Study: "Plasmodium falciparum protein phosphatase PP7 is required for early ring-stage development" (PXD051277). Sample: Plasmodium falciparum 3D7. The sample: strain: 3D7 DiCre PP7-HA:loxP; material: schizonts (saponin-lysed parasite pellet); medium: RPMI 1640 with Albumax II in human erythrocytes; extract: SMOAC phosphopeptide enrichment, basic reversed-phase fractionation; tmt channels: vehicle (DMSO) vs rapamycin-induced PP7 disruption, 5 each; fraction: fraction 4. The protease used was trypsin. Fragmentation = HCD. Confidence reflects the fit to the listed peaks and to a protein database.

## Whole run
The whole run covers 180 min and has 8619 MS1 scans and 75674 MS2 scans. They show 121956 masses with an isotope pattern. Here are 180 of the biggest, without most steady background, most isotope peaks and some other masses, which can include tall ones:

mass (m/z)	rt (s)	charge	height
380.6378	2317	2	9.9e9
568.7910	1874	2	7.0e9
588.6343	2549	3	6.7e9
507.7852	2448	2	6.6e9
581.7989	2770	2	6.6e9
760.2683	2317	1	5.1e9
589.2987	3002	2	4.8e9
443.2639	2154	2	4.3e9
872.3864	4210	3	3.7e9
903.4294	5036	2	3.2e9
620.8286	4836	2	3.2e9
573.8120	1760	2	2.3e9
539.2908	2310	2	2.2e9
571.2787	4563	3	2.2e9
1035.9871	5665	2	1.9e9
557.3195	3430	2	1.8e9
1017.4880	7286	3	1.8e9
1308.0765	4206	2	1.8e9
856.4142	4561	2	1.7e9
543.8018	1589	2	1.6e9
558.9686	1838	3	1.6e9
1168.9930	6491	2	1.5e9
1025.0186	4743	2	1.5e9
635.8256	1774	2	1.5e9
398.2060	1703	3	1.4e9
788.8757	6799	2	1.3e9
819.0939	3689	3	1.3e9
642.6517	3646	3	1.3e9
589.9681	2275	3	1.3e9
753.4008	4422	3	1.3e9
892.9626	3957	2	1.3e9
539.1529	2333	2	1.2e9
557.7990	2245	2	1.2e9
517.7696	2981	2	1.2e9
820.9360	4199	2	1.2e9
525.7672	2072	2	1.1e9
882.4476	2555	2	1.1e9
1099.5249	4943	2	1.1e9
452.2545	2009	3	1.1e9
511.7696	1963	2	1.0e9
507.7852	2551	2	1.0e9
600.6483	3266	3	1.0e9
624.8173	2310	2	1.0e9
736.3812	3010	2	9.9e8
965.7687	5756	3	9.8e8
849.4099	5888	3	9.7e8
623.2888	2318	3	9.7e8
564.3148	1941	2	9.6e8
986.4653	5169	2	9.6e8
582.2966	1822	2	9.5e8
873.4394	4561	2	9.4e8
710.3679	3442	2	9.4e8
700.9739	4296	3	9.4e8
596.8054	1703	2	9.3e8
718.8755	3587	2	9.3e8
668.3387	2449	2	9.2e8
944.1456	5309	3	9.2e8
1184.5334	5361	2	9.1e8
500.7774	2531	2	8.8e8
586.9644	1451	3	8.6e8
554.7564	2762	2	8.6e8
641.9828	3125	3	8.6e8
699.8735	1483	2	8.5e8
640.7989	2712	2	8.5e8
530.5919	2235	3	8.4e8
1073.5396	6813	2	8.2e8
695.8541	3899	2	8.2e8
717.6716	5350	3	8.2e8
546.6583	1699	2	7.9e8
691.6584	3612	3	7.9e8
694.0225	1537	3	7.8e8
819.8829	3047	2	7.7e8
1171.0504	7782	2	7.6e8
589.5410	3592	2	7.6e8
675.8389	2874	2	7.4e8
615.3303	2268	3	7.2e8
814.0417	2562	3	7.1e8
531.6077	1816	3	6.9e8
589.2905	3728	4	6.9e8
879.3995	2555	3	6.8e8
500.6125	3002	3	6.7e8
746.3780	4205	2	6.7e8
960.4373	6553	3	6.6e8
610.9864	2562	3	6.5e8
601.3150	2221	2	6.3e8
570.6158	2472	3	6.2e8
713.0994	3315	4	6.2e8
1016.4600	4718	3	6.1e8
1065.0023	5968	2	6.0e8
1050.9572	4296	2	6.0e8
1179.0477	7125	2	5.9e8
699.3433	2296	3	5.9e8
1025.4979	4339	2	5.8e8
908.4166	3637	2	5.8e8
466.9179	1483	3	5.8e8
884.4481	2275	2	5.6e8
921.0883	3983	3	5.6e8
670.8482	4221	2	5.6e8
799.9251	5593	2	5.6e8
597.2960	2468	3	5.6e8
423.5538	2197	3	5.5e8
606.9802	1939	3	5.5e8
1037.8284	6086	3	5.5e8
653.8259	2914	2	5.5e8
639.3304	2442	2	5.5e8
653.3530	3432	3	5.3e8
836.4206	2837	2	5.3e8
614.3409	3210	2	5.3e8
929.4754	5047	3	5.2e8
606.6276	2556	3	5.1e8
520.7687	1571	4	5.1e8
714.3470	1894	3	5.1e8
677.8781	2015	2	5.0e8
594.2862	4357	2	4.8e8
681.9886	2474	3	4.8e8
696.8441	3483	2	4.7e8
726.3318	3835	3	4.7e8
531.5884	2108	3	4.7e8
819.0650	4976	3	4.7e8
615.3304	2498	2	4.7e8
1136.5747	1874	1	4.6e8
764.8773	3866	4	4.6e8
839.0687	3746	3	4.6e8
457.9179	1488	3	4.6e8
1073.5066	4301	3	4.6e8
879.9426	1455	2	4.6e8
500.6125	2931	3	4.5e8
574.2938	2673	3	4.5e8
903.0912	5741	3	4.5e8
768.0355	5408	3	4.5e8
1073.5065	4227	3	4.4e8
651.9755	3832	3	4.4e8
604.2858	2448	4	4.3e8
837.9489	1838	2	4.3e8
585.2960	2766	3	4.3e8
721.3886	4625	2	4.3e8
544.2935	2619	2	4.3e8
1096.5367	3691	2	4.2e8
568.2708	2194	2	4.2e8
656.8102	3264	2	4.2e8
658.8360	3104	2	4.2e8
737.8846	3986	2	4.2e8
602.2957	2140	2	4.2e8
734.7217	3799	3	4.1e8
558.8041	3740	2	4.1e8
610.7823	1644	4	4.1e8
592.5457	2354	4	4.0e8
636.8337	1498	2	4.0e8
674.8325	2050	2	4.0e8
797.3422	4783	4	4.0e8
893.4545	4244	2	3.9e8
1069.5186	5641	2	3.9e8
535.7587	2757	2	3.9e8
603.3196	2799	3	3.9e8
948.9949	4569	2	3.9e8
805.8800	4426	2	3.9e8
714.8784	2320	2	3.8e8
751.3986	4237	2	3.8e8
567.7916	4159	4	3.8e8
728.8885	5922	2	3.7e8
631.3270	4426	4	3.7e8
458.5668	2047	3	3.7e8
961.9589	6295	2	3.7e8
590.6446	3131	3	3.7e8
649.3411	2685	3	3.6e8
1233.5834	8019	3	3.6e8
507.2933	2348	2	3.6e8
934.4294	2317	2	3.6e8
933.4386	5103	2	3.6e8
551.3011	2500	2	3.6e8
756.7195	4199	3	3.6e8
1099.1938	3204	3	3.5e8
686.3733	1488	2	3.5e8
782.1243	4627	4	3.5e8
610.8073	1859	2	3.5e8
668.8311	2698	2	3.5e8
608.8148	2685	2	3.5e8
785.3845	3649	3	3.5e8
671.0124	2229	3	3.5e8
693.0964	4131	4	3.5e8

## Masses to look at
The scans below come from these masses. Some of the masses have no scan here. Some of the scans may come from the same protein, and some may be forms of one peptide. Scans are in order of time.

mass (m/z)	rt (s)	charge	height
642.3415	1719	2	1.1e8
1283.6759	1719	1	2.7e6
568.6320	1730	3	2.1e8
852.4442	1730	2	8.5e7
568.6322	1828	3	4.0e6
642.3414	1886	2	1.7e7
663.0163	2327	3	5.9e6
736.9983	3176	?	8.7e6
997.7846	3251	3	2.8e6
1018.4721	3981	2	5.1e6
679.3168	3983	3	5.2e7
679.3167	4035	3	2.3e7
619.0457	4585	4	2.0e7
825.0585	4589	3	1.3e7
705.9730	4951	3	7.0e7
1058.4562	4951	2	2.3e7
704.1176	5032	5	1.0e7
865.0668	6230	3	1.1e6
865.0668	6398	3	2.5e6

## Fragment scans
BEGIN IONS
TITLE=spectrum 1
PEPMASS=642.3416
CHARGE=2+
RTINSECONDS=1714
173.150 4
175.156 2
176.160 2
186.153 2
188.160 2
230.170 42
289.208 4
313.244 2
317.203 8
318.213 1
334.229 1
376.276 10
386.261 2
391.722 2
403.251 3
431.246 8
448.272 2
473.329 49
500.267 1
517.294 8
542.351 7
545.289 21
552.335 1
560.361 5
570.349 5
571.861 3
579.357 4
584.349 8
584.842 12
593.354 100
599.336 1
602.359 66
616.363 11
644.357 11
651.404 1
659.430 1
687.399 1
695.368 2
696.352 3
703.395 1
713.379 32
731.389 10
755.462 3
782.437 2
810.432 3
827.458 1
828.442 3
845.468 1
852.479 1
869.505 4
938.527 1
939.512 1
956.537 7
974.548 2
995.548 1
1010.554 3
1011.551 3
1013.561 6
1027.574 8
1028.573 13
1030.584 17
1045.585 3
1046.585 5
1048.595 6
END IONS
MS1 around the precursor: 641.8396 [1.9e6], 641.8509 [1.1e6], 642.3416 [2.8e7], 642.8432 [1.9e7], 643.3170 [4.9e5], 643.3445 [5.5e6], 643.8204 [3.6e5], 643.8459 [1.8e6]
Marked peaks:
376.276: y1
473.329: y2
317.203: b1
431.246: b2
545.289: b3
644.357: b4
542.351: y3-H3PO4
755.462: y5-H3PO4
869.505: y6-H3PO4
713.379: b5-H3PO4
810.432: b6-H3PO4
289.208: a1
403.251: a2
517.294: a3
616.363: a4
593.354: prec-H3PO4++
230.170: cleaved tag
Likeliest peptide: [+229.1629]-SNNVS[+79.9663]PK[+229.1629] (0.99)

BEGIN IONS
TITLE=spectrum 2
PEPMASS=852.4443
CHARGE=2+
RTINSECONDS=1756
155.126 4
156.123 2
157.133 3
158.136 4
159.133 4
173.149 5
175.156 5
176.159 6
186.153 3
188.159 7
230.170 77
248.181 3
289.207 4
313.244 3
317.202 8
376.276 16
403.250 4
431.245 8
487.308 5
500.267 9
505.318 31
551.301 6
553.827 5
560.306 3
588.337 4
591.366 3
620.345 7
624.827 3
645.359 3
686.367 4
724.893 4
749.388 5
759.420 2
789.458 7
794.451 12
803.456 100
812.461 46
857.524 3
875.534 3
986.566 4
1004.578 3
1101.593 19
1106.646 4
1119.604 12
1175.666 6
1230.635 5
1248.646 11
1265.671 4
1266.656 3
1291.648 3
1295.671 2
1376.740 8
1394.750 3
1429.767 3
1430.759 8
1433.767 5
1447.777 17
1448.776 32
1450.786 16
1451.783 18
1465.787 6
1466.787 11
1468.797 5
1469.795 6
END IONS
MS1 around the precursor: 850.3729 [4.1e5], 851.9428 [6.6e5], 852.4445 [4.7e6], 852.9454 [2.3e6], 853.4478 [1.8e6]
Marked peaks:
376.276: y1
505.318: y2
620.345: y3
749.388: y4
1106.646: y5
553.827: y5++
317.202: b1
431.245: b2
487.308: y2-H2O
1175.666: y6-H3PO4
588.337: y6-H3PO4++
645.359: y7-H3PO4++
500.267: b3-H3PO4
857.524: b4-H3PO4
986.566: b5-H3PO4
1101.593: b6-H3PO4
551.301: b6-H3PO4++
1230.635: b7-H3PO4
289.207: a1
403.250: a2
803.456: prec-H3PO4++
230.170: cleaved tag
Likeliest peptide: [+229.1629]-SNS[+79.9663]K[+229.1629]EDEK[+229.1629] (0.99)

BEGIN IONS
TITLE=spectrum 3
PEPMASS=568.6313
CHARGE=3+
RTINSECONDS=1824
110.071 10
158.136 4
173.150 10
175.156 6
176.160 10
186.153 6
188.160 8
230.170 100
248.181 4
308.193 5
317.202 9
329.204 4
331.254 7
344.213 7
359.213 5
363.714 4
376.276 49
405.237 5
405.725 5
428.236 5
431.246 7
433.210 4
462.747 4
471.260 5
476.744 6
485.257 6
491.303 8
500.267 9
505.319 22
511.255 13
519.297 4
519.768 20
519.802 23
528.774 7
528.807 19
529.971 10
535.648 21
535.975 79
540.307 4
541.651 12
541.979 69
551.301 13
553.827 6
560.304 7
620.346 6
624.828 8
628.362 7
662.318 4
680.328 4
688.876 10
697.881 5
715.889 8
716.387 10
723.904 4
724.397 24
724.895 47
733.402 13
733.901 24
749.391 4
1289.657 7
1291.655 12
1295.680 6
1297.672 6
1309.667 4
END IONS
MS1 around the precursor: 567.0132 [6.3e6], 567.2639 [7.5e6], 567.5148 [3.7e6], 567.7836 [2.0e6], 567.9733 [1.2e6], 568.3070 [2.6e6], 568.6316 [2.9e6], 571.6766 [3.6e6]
Same neutral mass as scan 2, in a different charge state. Recurring here: scan 2's b1, b2, y1, y2, y3, y4 and y5++.
Marked peaks:
376.276: y1
505.319: y2
620.346: y3
749.391: y4
553.827: y5++
317.202: b1
431.246: b2
500.267: b3-H3PO4
551.301: b6-H3PO4++
535.975: prec-H3PO4+++
230.170: cleaved tag
Likeliest peptide: [+229.1629]-SNS[+79.9663]K[+229.1629]EDEK[+229.1629] (0.99)

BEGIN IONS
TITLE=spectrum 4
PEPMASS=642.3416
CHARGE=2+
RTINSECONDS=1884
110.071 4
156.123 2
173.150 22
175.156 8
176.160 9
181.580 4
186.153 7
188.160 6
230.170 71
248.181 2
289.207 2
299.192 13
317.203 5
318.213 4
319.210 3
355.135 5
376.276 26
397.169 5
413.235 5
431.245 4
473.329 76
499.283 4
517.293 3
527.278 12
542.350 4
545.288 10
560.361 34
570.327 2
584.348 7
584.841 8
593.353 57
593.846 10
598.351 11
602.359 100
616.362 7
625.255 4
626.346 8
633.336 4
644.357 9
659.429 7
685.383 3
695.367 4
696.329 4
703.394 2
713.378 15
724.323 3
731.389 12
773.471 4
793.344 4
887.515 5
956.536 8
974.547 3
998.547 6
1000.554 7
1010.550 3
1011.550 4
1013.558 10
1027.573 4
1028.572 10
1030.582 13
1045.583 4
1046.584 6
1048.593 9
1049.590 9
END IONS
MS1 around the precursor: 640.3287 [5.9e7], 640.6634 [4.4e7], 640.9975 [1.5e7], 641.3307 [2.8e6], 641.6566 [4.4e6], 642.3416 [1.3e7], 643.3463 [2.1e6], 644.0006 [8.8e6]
Marked peaks:
376.276: y1
473.329: y2
560.361: y3
659.429: y4
773.471: y5
887.515: y6
397.169: b1
625.255: b3
724.323: b4
542.350: y3-H2O
413.235: b2-H3PO4
527.278: b3-H3PO4
626.346: b4-H3PO4
713.378: b5-H3PO4
793.344: b5-H2O
696.329: a4
593.353: prec-H3PO4++
633.336: prec-H2O++
230.170: cleaved tag
Likeliest peptide: [+229.1629]-S[+79.9663]NNVSPK[+229.1629] (0.99)

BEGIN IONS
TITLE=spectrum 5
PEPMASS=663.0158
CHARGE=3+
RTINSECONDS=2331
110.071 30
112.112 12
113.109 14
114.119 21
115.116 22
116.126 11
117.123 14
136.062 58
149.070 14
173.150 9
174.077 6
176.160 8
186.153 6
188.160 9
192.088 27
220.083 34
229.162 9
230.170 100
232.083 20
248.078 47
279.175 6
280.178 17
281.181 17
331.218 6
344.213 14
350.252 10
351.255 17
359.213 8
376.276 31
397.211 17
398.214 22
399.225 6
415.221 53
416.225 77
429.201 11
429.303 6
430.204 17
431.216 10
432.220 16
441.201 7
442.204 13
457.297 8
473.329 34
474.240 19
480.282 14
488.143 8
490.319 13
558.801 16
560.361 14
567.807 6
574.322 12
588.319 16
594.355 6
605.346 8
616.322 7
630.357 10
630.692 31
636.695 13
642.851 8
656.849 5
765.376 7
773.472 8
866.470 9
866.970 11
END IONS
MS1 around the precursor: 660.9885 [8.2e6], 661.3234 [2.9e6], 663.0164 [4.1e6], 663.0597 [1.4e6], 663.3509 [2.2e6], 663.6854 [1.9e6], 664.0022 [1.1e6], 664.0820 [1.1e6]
Marked peaks:
376.276: y1
473.329: y2
560.361: y3
773.472: y5
359.213: b1
474.240: b2
558.801: b6-H3PO4++
331.218: a1
630.357: prec-H3PO4+++
230.170: cleaved tag
Likeliest peptide: [+229.1629]-EDTK[+229.1629]S[+79.9663]N[+0.9840]NVSPK[+229.1629] (0.45)

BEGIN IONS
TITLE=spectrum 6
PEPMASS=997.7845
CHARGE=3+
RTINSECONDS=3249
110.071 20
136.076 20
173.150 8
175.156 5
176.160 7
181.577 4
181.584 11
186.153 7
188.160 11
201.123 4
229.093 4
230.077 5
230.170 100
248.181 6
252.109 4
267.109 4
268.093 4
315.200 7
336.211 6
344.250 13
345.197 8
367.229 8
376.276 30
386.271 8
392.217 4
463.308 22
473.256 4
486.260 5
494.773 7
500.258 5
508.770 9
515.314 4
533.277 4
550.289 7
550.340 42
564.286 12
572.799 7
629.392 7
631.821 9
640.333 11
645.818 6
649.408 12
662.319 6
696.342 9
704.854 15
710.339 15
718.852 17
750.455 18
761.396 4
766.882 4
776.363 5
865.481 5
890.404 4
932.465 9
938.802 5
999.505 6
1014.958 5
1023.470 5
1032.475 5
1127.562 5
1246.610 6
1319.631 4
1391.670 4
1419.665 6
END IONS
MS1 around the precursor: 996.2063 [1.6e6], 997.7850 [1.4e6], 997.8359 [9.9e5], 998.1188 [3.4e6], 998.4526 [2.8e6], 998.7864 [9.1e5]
Marked peaks:
376.276: y1
463.308: y2
550.340: y3
649.408: y4
750.455: y5
865.481: y6
386.271: b1
515.314: b2
336.211: b3++
508.770: b6++
572.799: b7++
718.852: b9++
392.217: b4-NH3++
999.505: b6-NH3
500.258: b6-NH3++
1127.562: b7-NH3
564.286: b7-NH3++
645.818: b8-NH3++
1419.665: b9-NH3
710.339: b9-NH3++
766.882: b10-NH3++
201.123: TV internal
230.077: ND internal
136.076: Imm-Y
230.170: cleaved tag
Likeliest peptide: [+229.1629]-RERESEQYEIS[+79.9663]S[+79.9663]ENDTVSSK[+229.1629] (0.98)

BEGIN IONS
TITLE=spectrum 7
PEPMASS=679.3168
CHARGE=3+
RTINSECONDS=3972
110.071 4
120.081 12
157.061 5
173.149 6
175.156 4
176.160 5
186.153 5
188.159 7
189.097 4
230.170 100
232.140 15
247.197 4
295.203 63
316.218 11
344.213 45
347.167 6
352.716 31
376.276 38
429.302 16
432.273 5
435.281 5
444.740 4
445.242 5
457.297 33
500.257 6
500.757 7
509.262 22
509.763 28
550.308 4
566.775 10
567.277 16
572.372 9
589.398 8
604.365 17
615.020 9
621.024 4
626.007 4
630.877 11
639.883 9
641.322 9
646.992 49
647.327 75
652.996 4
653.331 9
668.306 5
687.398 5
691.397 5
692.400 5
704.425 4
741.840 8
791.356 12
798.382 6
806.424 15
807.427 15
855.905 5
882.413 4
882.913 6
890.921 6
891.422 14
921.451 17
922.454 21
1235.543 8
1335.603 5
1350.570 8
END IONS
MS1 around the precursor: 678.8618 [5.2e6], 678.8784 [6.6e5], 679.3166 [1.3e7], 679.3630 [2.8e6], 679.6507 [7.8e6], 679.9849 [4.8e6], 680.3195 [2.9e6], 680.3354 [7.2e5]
Marked peaks:
376.276: y1
589.398: y3
295.203: y3++
704.425: y4
352.716: y4++
344.213: b1
457.297: b2
604.365: b3
691.397: b4
806.424: b5
921.451: b6
572.372: y3-NH3
687.398: y4-NH3
444.740: y6-H3PO4++
509.262: y7-H3PO4++
566.775: y8-H3PO4++
316.218: a1
429.302: a2
120.081: Imm-F
230.170: cleaved tag
807.427: b5 isotope
Likeliest peptide: [+229.1629]-NLFSDDES[+79.9663]DDGRK[+229.1629] (0.99)

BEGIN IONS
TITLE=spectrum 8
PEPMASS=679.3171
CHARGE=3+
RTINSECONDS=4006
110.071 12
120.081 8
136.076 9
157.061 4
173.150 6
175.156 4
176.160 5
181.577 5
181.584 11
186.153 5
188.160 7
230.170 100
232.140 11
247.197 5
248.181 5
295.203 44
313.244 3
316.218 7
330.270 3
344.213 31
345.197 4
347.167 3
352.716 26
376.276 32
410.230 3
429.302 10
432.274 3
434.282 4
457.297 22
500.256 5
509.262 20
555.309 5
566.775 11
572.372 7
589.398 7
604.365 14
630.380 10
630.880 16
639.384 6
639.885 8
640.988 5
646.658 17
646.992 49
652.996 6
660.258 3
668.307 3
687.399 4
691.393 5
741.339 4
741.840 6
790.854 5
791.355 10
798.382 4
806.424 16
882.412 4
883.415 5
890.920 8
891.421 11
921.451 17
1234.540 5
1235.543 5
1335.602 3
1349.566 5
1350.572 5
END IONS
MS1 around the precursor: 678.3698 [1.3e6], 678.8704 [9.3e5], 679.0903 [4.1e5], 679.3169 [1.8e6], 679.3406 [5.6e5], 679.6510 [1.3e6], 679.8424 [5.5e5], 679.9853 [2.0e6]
The same precursor as scan 7. Recurring here: that scan's b3, b4, b5, b6, y1, y3, y3++ and y4++.
Marked peaks:
376.276: y1
589.398: y3
295.203: y3++
352.716: y4++
410.230: y5++
344.213: b1
457.297: b2
604.365: b3
691.393: b4
806.424: b5
921.451: b6
572.372: y3-NH3
687.399: y4-NH3
509.262: y7-H3PO4++
566.775: y8-H3PO4++
741.339: y11-H3PO4++
1234.540: b9-H3PO4
1349.566: b10-H3PO4
316.218: a1
429.302: a2
646.658: prec-H3PO4+++
120.081: Imm-F
230.170: cleaved tag
741.840: y11-H3PO4++ isotope
1235.543: b9-H3PO4 isotope
1350.572: b10-H3PO4 isotope
Likeliest peptide: [+229.1629]-NLFSDDES[+79.9663]DDGRK[+229.1629] (0.99)

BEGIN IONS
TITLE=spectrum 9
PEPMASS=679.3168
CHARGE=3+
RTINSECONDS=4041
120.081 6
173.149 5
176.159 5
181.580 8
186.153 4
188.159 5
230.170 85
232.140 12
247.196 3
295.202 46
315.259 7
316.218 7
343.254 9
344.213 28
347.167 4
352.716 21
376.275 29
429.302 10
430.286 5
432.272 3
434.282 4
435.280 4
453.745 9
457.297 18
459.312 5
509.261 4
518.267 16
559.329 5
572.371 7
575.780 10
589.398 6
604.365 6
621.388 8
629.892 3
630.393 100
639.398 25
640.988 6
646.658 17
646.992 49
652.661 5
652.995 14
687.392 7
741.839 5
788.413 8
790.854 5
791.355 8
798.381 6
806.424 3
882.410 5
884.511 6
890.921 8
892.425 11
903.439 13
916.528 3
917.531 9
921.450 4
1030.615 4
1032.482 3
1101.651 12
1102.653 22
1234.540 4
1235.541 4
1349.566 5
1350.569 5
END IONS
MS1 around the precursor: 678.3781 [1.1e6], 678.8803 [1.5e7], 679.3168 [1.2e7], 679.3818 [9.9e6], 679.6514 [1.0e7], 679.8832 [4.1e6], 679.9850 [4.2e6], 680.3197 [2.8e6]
The same precursor as scan 7. A modification may sit on another residue here, which would move the fragments between the two sites. Shared peaks include that scan's b1, b2, b3, y1, y3, y3++ and y4++.
Marked peaks:
376.275: y1
589.398: y3
295.202: y3++
352.716: y4++
453.745: y6++
518.267: y7++
575.780: y8++
344.213: b1
457.297: b2
604.365: b3
572.371: y3-NH3
687.392: y4-NH3
509.261: y7-H2O++
788.413: b5-H3PO4
903.439: b6-H3PO4
1032.482: b7-H3PO4
1234.540: b9-H3PO4
1349.566: b10-H3PO4
316.218: a1
429.302: a2
646.658: prec-H3PO4+++
120.081: Imm-F
230.170: cleaved tag
1235.541: b9-H3PO4 isotope
1350.569: b10-H3PO4 isotope
Likeliest peptide: [+229.1629]-NLFS[+79.9663]DDESDDGRK[+229.1629] (0.98)

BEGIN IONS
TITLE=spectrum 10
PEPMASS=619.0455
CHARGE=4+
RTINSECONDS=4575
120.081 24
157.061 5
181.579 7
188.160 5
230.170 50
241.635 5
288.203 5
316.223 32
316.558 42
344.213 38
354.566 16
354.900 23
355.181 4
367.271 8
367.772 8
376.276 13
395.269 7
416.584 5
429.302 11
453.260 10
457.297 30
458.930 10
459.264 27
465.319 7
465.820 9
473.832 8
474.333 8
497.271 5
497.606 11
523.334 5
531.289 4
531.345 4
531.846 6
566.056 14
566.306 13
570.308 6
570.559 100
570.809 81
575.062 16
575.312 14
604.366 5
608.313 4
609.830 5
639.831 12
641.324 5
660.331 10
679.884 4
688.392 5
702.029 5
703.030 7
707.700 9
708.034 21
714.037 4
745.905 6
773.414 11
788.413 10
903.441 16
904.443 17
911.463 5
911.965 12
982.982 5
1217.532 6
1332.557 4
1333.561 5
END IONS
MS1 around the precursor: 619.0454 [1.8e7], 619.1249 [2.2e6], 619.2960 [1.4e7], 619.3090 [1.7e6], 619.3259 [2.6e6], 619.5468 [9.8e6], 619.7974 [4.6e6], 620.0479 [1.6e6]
Against scan 8, this peptide measures about 437.22 Da heavier. Recurring here: that scan's b1, b2, b3 and y1.
Marked peaks:
376.276: y1
367.271: y2++
473.832: y4++
316.223: y4+++
531.345: y5++
354.566: y5+++
344.213: b1
457.297: b2
604.366: b3
465.319: y4-NH3++
788.413: b5-H3PO4
903.441: b6-H3PO4
429.302: a2
120.081: Imm-F
230.170: cleaved tag
474.333: y4++ isotope
531.846: y5++ isotope
904.443: b6-H3PO4 isotope
Likeliest peptide: [+229.1629]-NLFS[+79.9663]DDES[+79.9663]DDGRK[+229.1629]K[+229.1629] (0.99)

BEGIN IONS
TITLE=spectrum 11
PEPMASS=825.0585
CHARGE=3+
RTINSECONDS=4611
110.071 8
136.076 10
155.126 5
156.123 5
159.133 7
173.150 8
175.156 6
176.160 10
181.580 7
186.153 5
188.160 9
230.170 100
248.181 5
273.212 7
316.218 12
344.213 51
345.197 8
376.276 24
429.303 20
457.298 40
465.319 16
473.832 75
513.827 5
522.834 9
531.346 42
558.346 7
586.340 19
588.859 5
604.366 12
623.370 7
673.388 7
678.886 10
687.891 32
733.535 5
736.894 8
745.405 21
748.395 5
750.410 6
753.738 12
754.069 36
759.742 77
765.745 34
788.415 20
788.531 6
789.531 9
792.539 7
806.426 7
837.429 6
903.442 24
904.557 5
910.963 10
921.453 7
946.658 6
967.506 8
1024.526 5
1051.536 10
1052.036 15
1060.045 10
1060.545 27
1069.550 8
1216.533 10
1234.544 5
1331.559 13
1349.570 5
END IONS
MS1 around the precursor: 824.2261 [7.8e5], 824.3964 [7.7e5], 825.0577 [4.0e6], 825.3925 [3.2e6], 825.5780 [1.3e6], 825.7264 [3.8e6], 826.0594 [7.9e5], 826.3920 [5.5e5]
The same neutral mass as scan 10, in a different charge state. Recurring here: that scan's b1, b2, b3, y1, y4++ and y5++.
Marked peaks:
376.276: y1
733.535: y2
946.658: y4
473.832: y4++
531.346: y5++
588.859: y6++
344.213: b1
457.298: b2
604.366: b3
465.319: y4-NH3++
522.834: y5-NH3++
623.370: y7-H3PO4++
687.891: y8-H3PO4++
745.405: y9-H3PO4++
673.388: b4-H3PO4
788.415: b5-H3PO4
903.442: b6-H3PO4
316.218: a1
429.303: a2
230.170: cleaved tag
Likeliest peptide: [+229.1629]-NLFS[+79.9663]DDES[+79.9663]DDGRK[+229.1629]K[+229.1629] (0.99)

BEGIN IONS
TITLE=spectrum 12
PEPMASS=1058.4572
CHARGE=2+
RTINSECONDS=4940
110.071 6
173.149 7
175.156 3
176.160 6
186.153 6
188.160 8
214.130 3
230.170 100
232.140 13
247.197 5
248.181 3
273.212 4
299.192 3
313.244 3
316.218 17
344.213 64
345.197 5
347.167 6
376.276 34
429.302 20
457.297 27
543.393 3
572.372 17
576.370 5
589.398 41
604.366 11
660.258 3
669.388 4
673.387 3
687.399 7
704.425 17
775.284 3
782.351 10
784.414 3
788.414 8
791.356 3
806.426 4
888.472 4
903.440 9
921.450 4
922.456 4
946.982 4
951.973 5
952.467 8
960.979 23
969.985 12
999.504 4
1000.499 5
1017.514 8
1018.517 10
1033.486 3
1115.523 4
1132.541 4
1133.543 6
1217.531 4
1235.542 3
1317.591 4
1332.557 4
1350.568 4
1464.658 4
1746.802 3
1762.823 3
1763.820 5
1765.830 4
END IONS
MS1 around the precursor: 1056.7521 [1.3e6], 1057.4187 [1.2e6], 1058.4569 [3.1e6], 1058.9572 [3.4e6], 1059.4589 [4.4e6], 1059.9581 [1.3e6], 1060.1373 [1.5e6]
Against scan 8, the neutral mass is about 79.97 Da heavier. The peaks in common include scan 8's b1, b2, b3, y1 and y3.
Marked peaks:
376.276: y1
589.398: y3
704.425: y4
344.213: b1
457.297: b2
604.366: b3
572.372: y3-NH3
687.399: y4-NH3
888.472: y6-H3PO4
1017.514: y7-H3PO4
1132.541: y8-H3PO4
673.387: b4-H3PO4
788.414: b5-H3PO4
903.440: b6-H3PO4
316.218: a1
429.302: a2
576.370: a3
214.130: GR internal
230.170: cleaved tag
1018.517: y7-H3PO4 isotope
Likeliest peptide: [+229.1629]-NLFS[+79.9663]DDES[+79.9663]DDGRK[+229.1629] (0.99)

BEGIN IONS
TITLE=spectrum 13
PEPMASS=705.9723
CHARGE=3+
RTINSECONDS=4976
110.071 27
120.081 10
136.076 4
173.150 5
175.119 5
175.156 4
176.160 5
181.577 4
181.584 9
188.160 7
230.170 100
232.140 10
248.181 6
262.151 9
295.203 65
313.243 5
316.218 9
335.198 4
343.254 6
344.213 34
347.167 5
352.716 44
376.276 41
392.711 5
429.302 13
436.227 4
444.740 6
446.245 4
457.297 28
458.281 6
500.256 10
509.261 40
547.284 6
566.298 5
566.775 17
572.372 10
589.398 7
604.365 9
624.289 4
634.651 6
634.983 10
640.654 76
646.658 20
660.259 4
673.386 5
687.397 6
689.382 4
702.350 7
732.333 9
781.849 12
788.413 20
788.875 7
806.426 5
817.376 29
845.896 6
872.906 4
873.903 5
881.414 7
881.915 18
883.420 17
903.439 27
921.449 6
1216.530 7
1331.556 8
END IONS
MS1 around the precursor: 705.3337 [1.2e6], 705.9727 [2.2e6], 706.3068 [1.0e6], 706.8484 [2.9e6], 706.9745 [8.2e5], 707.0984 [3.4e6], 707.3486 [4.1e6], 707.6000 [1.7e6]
Same neutral mass as scan 12, at another charge. The peaks in common include that scan's b1, b2, b3, y1 and y3.
Marked peaks:
376.276: y1
589.398: y3
295.203: y3++
352.716: y4++
344.213: b1
457.297: b2
604.365: b3
572.372: y3-NH3
687.397: y4-NH3
444.740: y6-H3PO4++
509.261: y7-H3PO4++
566.775: y8-H3PO4++
624.289: y9-H3PO4++
673.386: b4-H3PO4
788.413: b5-H3PO4
903.439: b6-H3PO4
316.218: a1
429.302: a2
120.081: Imm-F
230.170: cleaved tag
Likeliest peptide: [+229.1629]-NLFS[+79.9663]DDES[+79.9663]DDGRK[+229.1629] (0.99)

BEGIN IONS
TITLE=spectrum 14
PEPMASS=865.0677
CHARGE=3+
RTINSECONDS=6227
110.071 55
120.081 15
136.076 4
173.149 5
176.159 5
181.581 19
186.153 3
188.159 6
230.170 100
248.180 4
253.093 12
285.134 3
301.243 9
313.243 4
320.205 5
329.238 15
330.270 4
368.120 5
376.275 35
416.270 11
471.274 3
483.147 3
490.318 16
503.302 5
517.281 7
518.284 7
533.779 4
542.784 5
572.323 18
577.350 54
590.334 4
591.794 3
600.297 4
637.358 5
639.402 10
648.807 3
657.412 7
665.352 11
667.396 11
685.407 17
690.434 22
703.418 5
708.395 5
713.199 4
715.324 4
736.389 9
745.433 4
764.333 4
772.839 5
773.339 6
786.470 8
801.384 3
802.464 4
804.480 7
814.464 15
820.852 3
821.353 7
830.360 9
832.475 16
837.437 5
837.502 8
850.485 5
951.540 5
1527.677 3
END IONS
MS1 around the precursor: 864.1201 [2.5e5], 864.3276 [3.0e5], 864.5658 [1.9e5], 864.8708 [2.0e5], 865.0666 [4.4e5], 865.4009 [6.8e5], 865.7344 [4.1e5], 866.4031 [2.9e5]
Marked peaks:
376.275: y1
490.318: y2
577.350: y3
690.434: y4
837.502: y5
951.540: y6
329.238: b1
416.270: b2
503.302: b3
572.323: b4-H3PO4
685.407: b5-H3PO4
832.475: b6-H3PO4
542.784: b8-H3PO4++
600.297: b9-H3PO4++
715.324: b11-H3PO4++
772.839: b12-H3PO4++
301.243: a1
253.093: HD internal
285.134: FH internal
368.120: SS[+79.9663]L internal
483.147: HDDD internal
110.071: Imm-H
120.081: Imm-F
230.170: cleaved tag
773.339: b12-H3PO4++ isotope
Likeliest peptide: [+229.1629]-VSSS[+79.9663]LFHDDDDDNFISNK[+229.1629] (0.95)

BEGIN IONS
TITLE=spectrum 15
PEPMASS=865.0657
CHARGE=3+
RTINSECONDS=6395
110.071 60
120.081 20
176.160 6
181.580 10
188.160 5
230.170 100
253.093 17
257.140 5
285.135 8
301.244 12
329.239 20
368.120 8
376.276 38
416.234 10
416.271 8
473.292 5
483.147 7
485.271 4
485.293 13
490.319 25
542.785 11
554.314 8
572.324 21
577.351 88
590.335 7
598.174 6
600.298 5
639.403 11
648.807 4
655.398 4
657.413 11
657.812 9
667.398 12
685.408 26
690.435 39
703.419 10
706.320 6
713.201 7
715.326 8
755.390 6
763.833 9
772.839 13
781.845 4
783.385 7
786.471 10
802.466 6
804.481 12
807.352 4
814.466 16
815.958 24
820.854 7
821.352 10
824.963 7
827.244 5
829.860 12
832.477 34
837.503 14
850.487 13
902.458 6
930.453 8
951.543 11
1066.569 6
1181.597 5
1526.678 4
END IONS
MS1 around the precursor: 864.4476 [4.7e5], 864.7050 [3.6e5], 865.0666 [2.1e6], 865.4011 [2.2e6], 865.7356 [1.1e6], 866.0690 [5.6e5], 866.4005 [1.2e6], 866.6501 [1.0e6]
Same precursor as scan 14, but 3 min later. A modification may sit on another residue here, which would move the fragments between the two sites. Shared peaks include that scan's b1, b2, y1, y2, y3, y4, y5 and y6.
Marked peaks:
376.276: y1
490.319: y2
577.351: y3
690.435: y4
837.503: y5
951.543: y6
1066.569: y7
1181.597: y8
1526.678: y11
329.239: b1
416.271: b2
783.385: b5
930.453: b6
473.292: y2-NH3
485.293: b3-H3PO4
572.324: b4-H3PO4
685.408: b5-H3PO4
832.477: b6-H3PO4
485.271: b7-H3PO4++
542.785: b8-H3PO4++
600.298: b9-H3PO4++
657.812: b10-H3PO4++
715.326: b11-H3PO4++
772.839: b12-H3PO4++
829.860: b13-H3PO4++
301.244: a1
755.390: a5
902.458: a6
253.093: HD internal
257.140: FH-CO internal
285.135: FH internal
368.120: S[+79.9663]SL internal
483.147: HDDD internal
110.071: Imm-H
120.081: Imm-F
230.170: cleaved tag
Likeliest peptide: [+229.1629]-VSS[+79.9663]SLFHDDDDDNFISNK[+229.1629] (0.60); else [+229.1629]-VSSS[+79.9663]LFHDDDDDNFISNK[+229.1629] (0.35)
The doubt is over which residue is modified.

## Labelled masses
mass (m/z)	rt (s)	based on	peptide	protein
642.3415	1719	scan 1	[+229.1629]-SNNVS[+79.9663]PK[+229.1629]	Replication factor C subunit 1 (O96271)
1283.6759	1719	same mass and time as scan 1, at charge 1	[+229.1629]-SNNVS[+79.9663]PK[+229.1629]	Replication factor C subunit 1 (O96271)
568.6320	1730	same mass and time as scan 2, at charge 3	[+229.1629]-SNS[+79.9663]K[+229.1629]EDEK[+229.1629]	Replication factor C subunit 1 (O96271)
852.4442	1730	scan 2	[+229.1629]-SNS[+79.9663]K[+229.1629]EDEK[+229.1629]	Replication factor C subunit 1 (O96271)
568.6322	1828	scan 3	[+229.1629]-SNS[+79.9663]K[+229.1629]EDEK[+229.1629]	Replication factor C subunit 1 (O96271)
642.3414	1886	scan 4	[+229.1629]-S[+79.9663]NNVSPK[+229.1629]	Replication factor C subunit 1 (O96271)
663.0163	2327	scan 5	[+229.1629]-EDTK[+229.1629]S[+79.9663]N[+0.9840]NVSPK[+229.1629] (only a guess)	Replication factor C subunit 1 (O96271), if the peptide is right
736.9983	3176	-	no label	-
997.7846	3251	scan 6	[+229.1629]-RERESEQYEIS[+79.9663]S[+79.9663]ENDTVSSK[+229.1629]	Replication factor C subunit 1 (O96271)
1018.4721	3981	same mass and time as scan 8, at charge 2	[+229.1629]-NLFSDDES[+79.9663]DDGRK[+229.1629]	Replication factor C subunit 1 (O96271)
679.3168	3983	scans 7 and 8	[+229.1629]-NLFSDDES[+79.9663]DDGRK[+229.1629]	Replication factor C subunit 1 (O96271)
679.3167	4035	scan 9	[+229.1629]-NLFS[+79.9663]DDESDDGRK[+229.1629]	Replication factor C subunit 1 (O96271)
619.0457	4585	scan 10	[+229.1629]-NLFS[+79.9663]DDES[+79.9663]DDGRK[+229.1629]K[+229.1629]	Replication factor C subunit 1 (O96271)
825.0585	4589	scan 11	[+229.1629]-NLFS[+79.9663]DDES[+79.9663]DDGRK[+229.1629]K[+229.1629]	Replication factor C subunit 1 (O96271)
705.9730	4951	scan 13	[+229.1629]-NLFS[+79.9663]DDES[+79.9663]DDGRK[+229.1629]	Replication factor C subunit 1 (O96271)
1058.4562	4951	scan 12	[+229.1629]-NLFS[+79.9663]DDES[+79.9663]DDGRK[+229.1629]	Replication factor C subunit 1 (O96271)
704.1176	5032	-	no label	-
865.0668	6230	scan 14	[+229.1629]-VSSS[+79.9663]LFHDDDDDNFISNK[+229.1629]	Replication factor C subunit 1 (O96271)
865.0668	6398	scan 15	[+229.1629]-VSS[+79.9663]SLFHDDDDDNFISNK[+229.1629] (site uncertain)	Replication factor C subunit 1 (O96271)

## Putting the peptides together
- Scans 1, 2, 3, 4, 6, 7, 8, 9, 10, 11, 12, 13, 14 and 15: 6 peptides of Replication factor C subunit 1 (PF3D7_0219600, O96271). These scans cover residues 7-20, 26-43, 116-123, 149-155 and 165-184 of its 904 residues. Scan 5 may belong here too.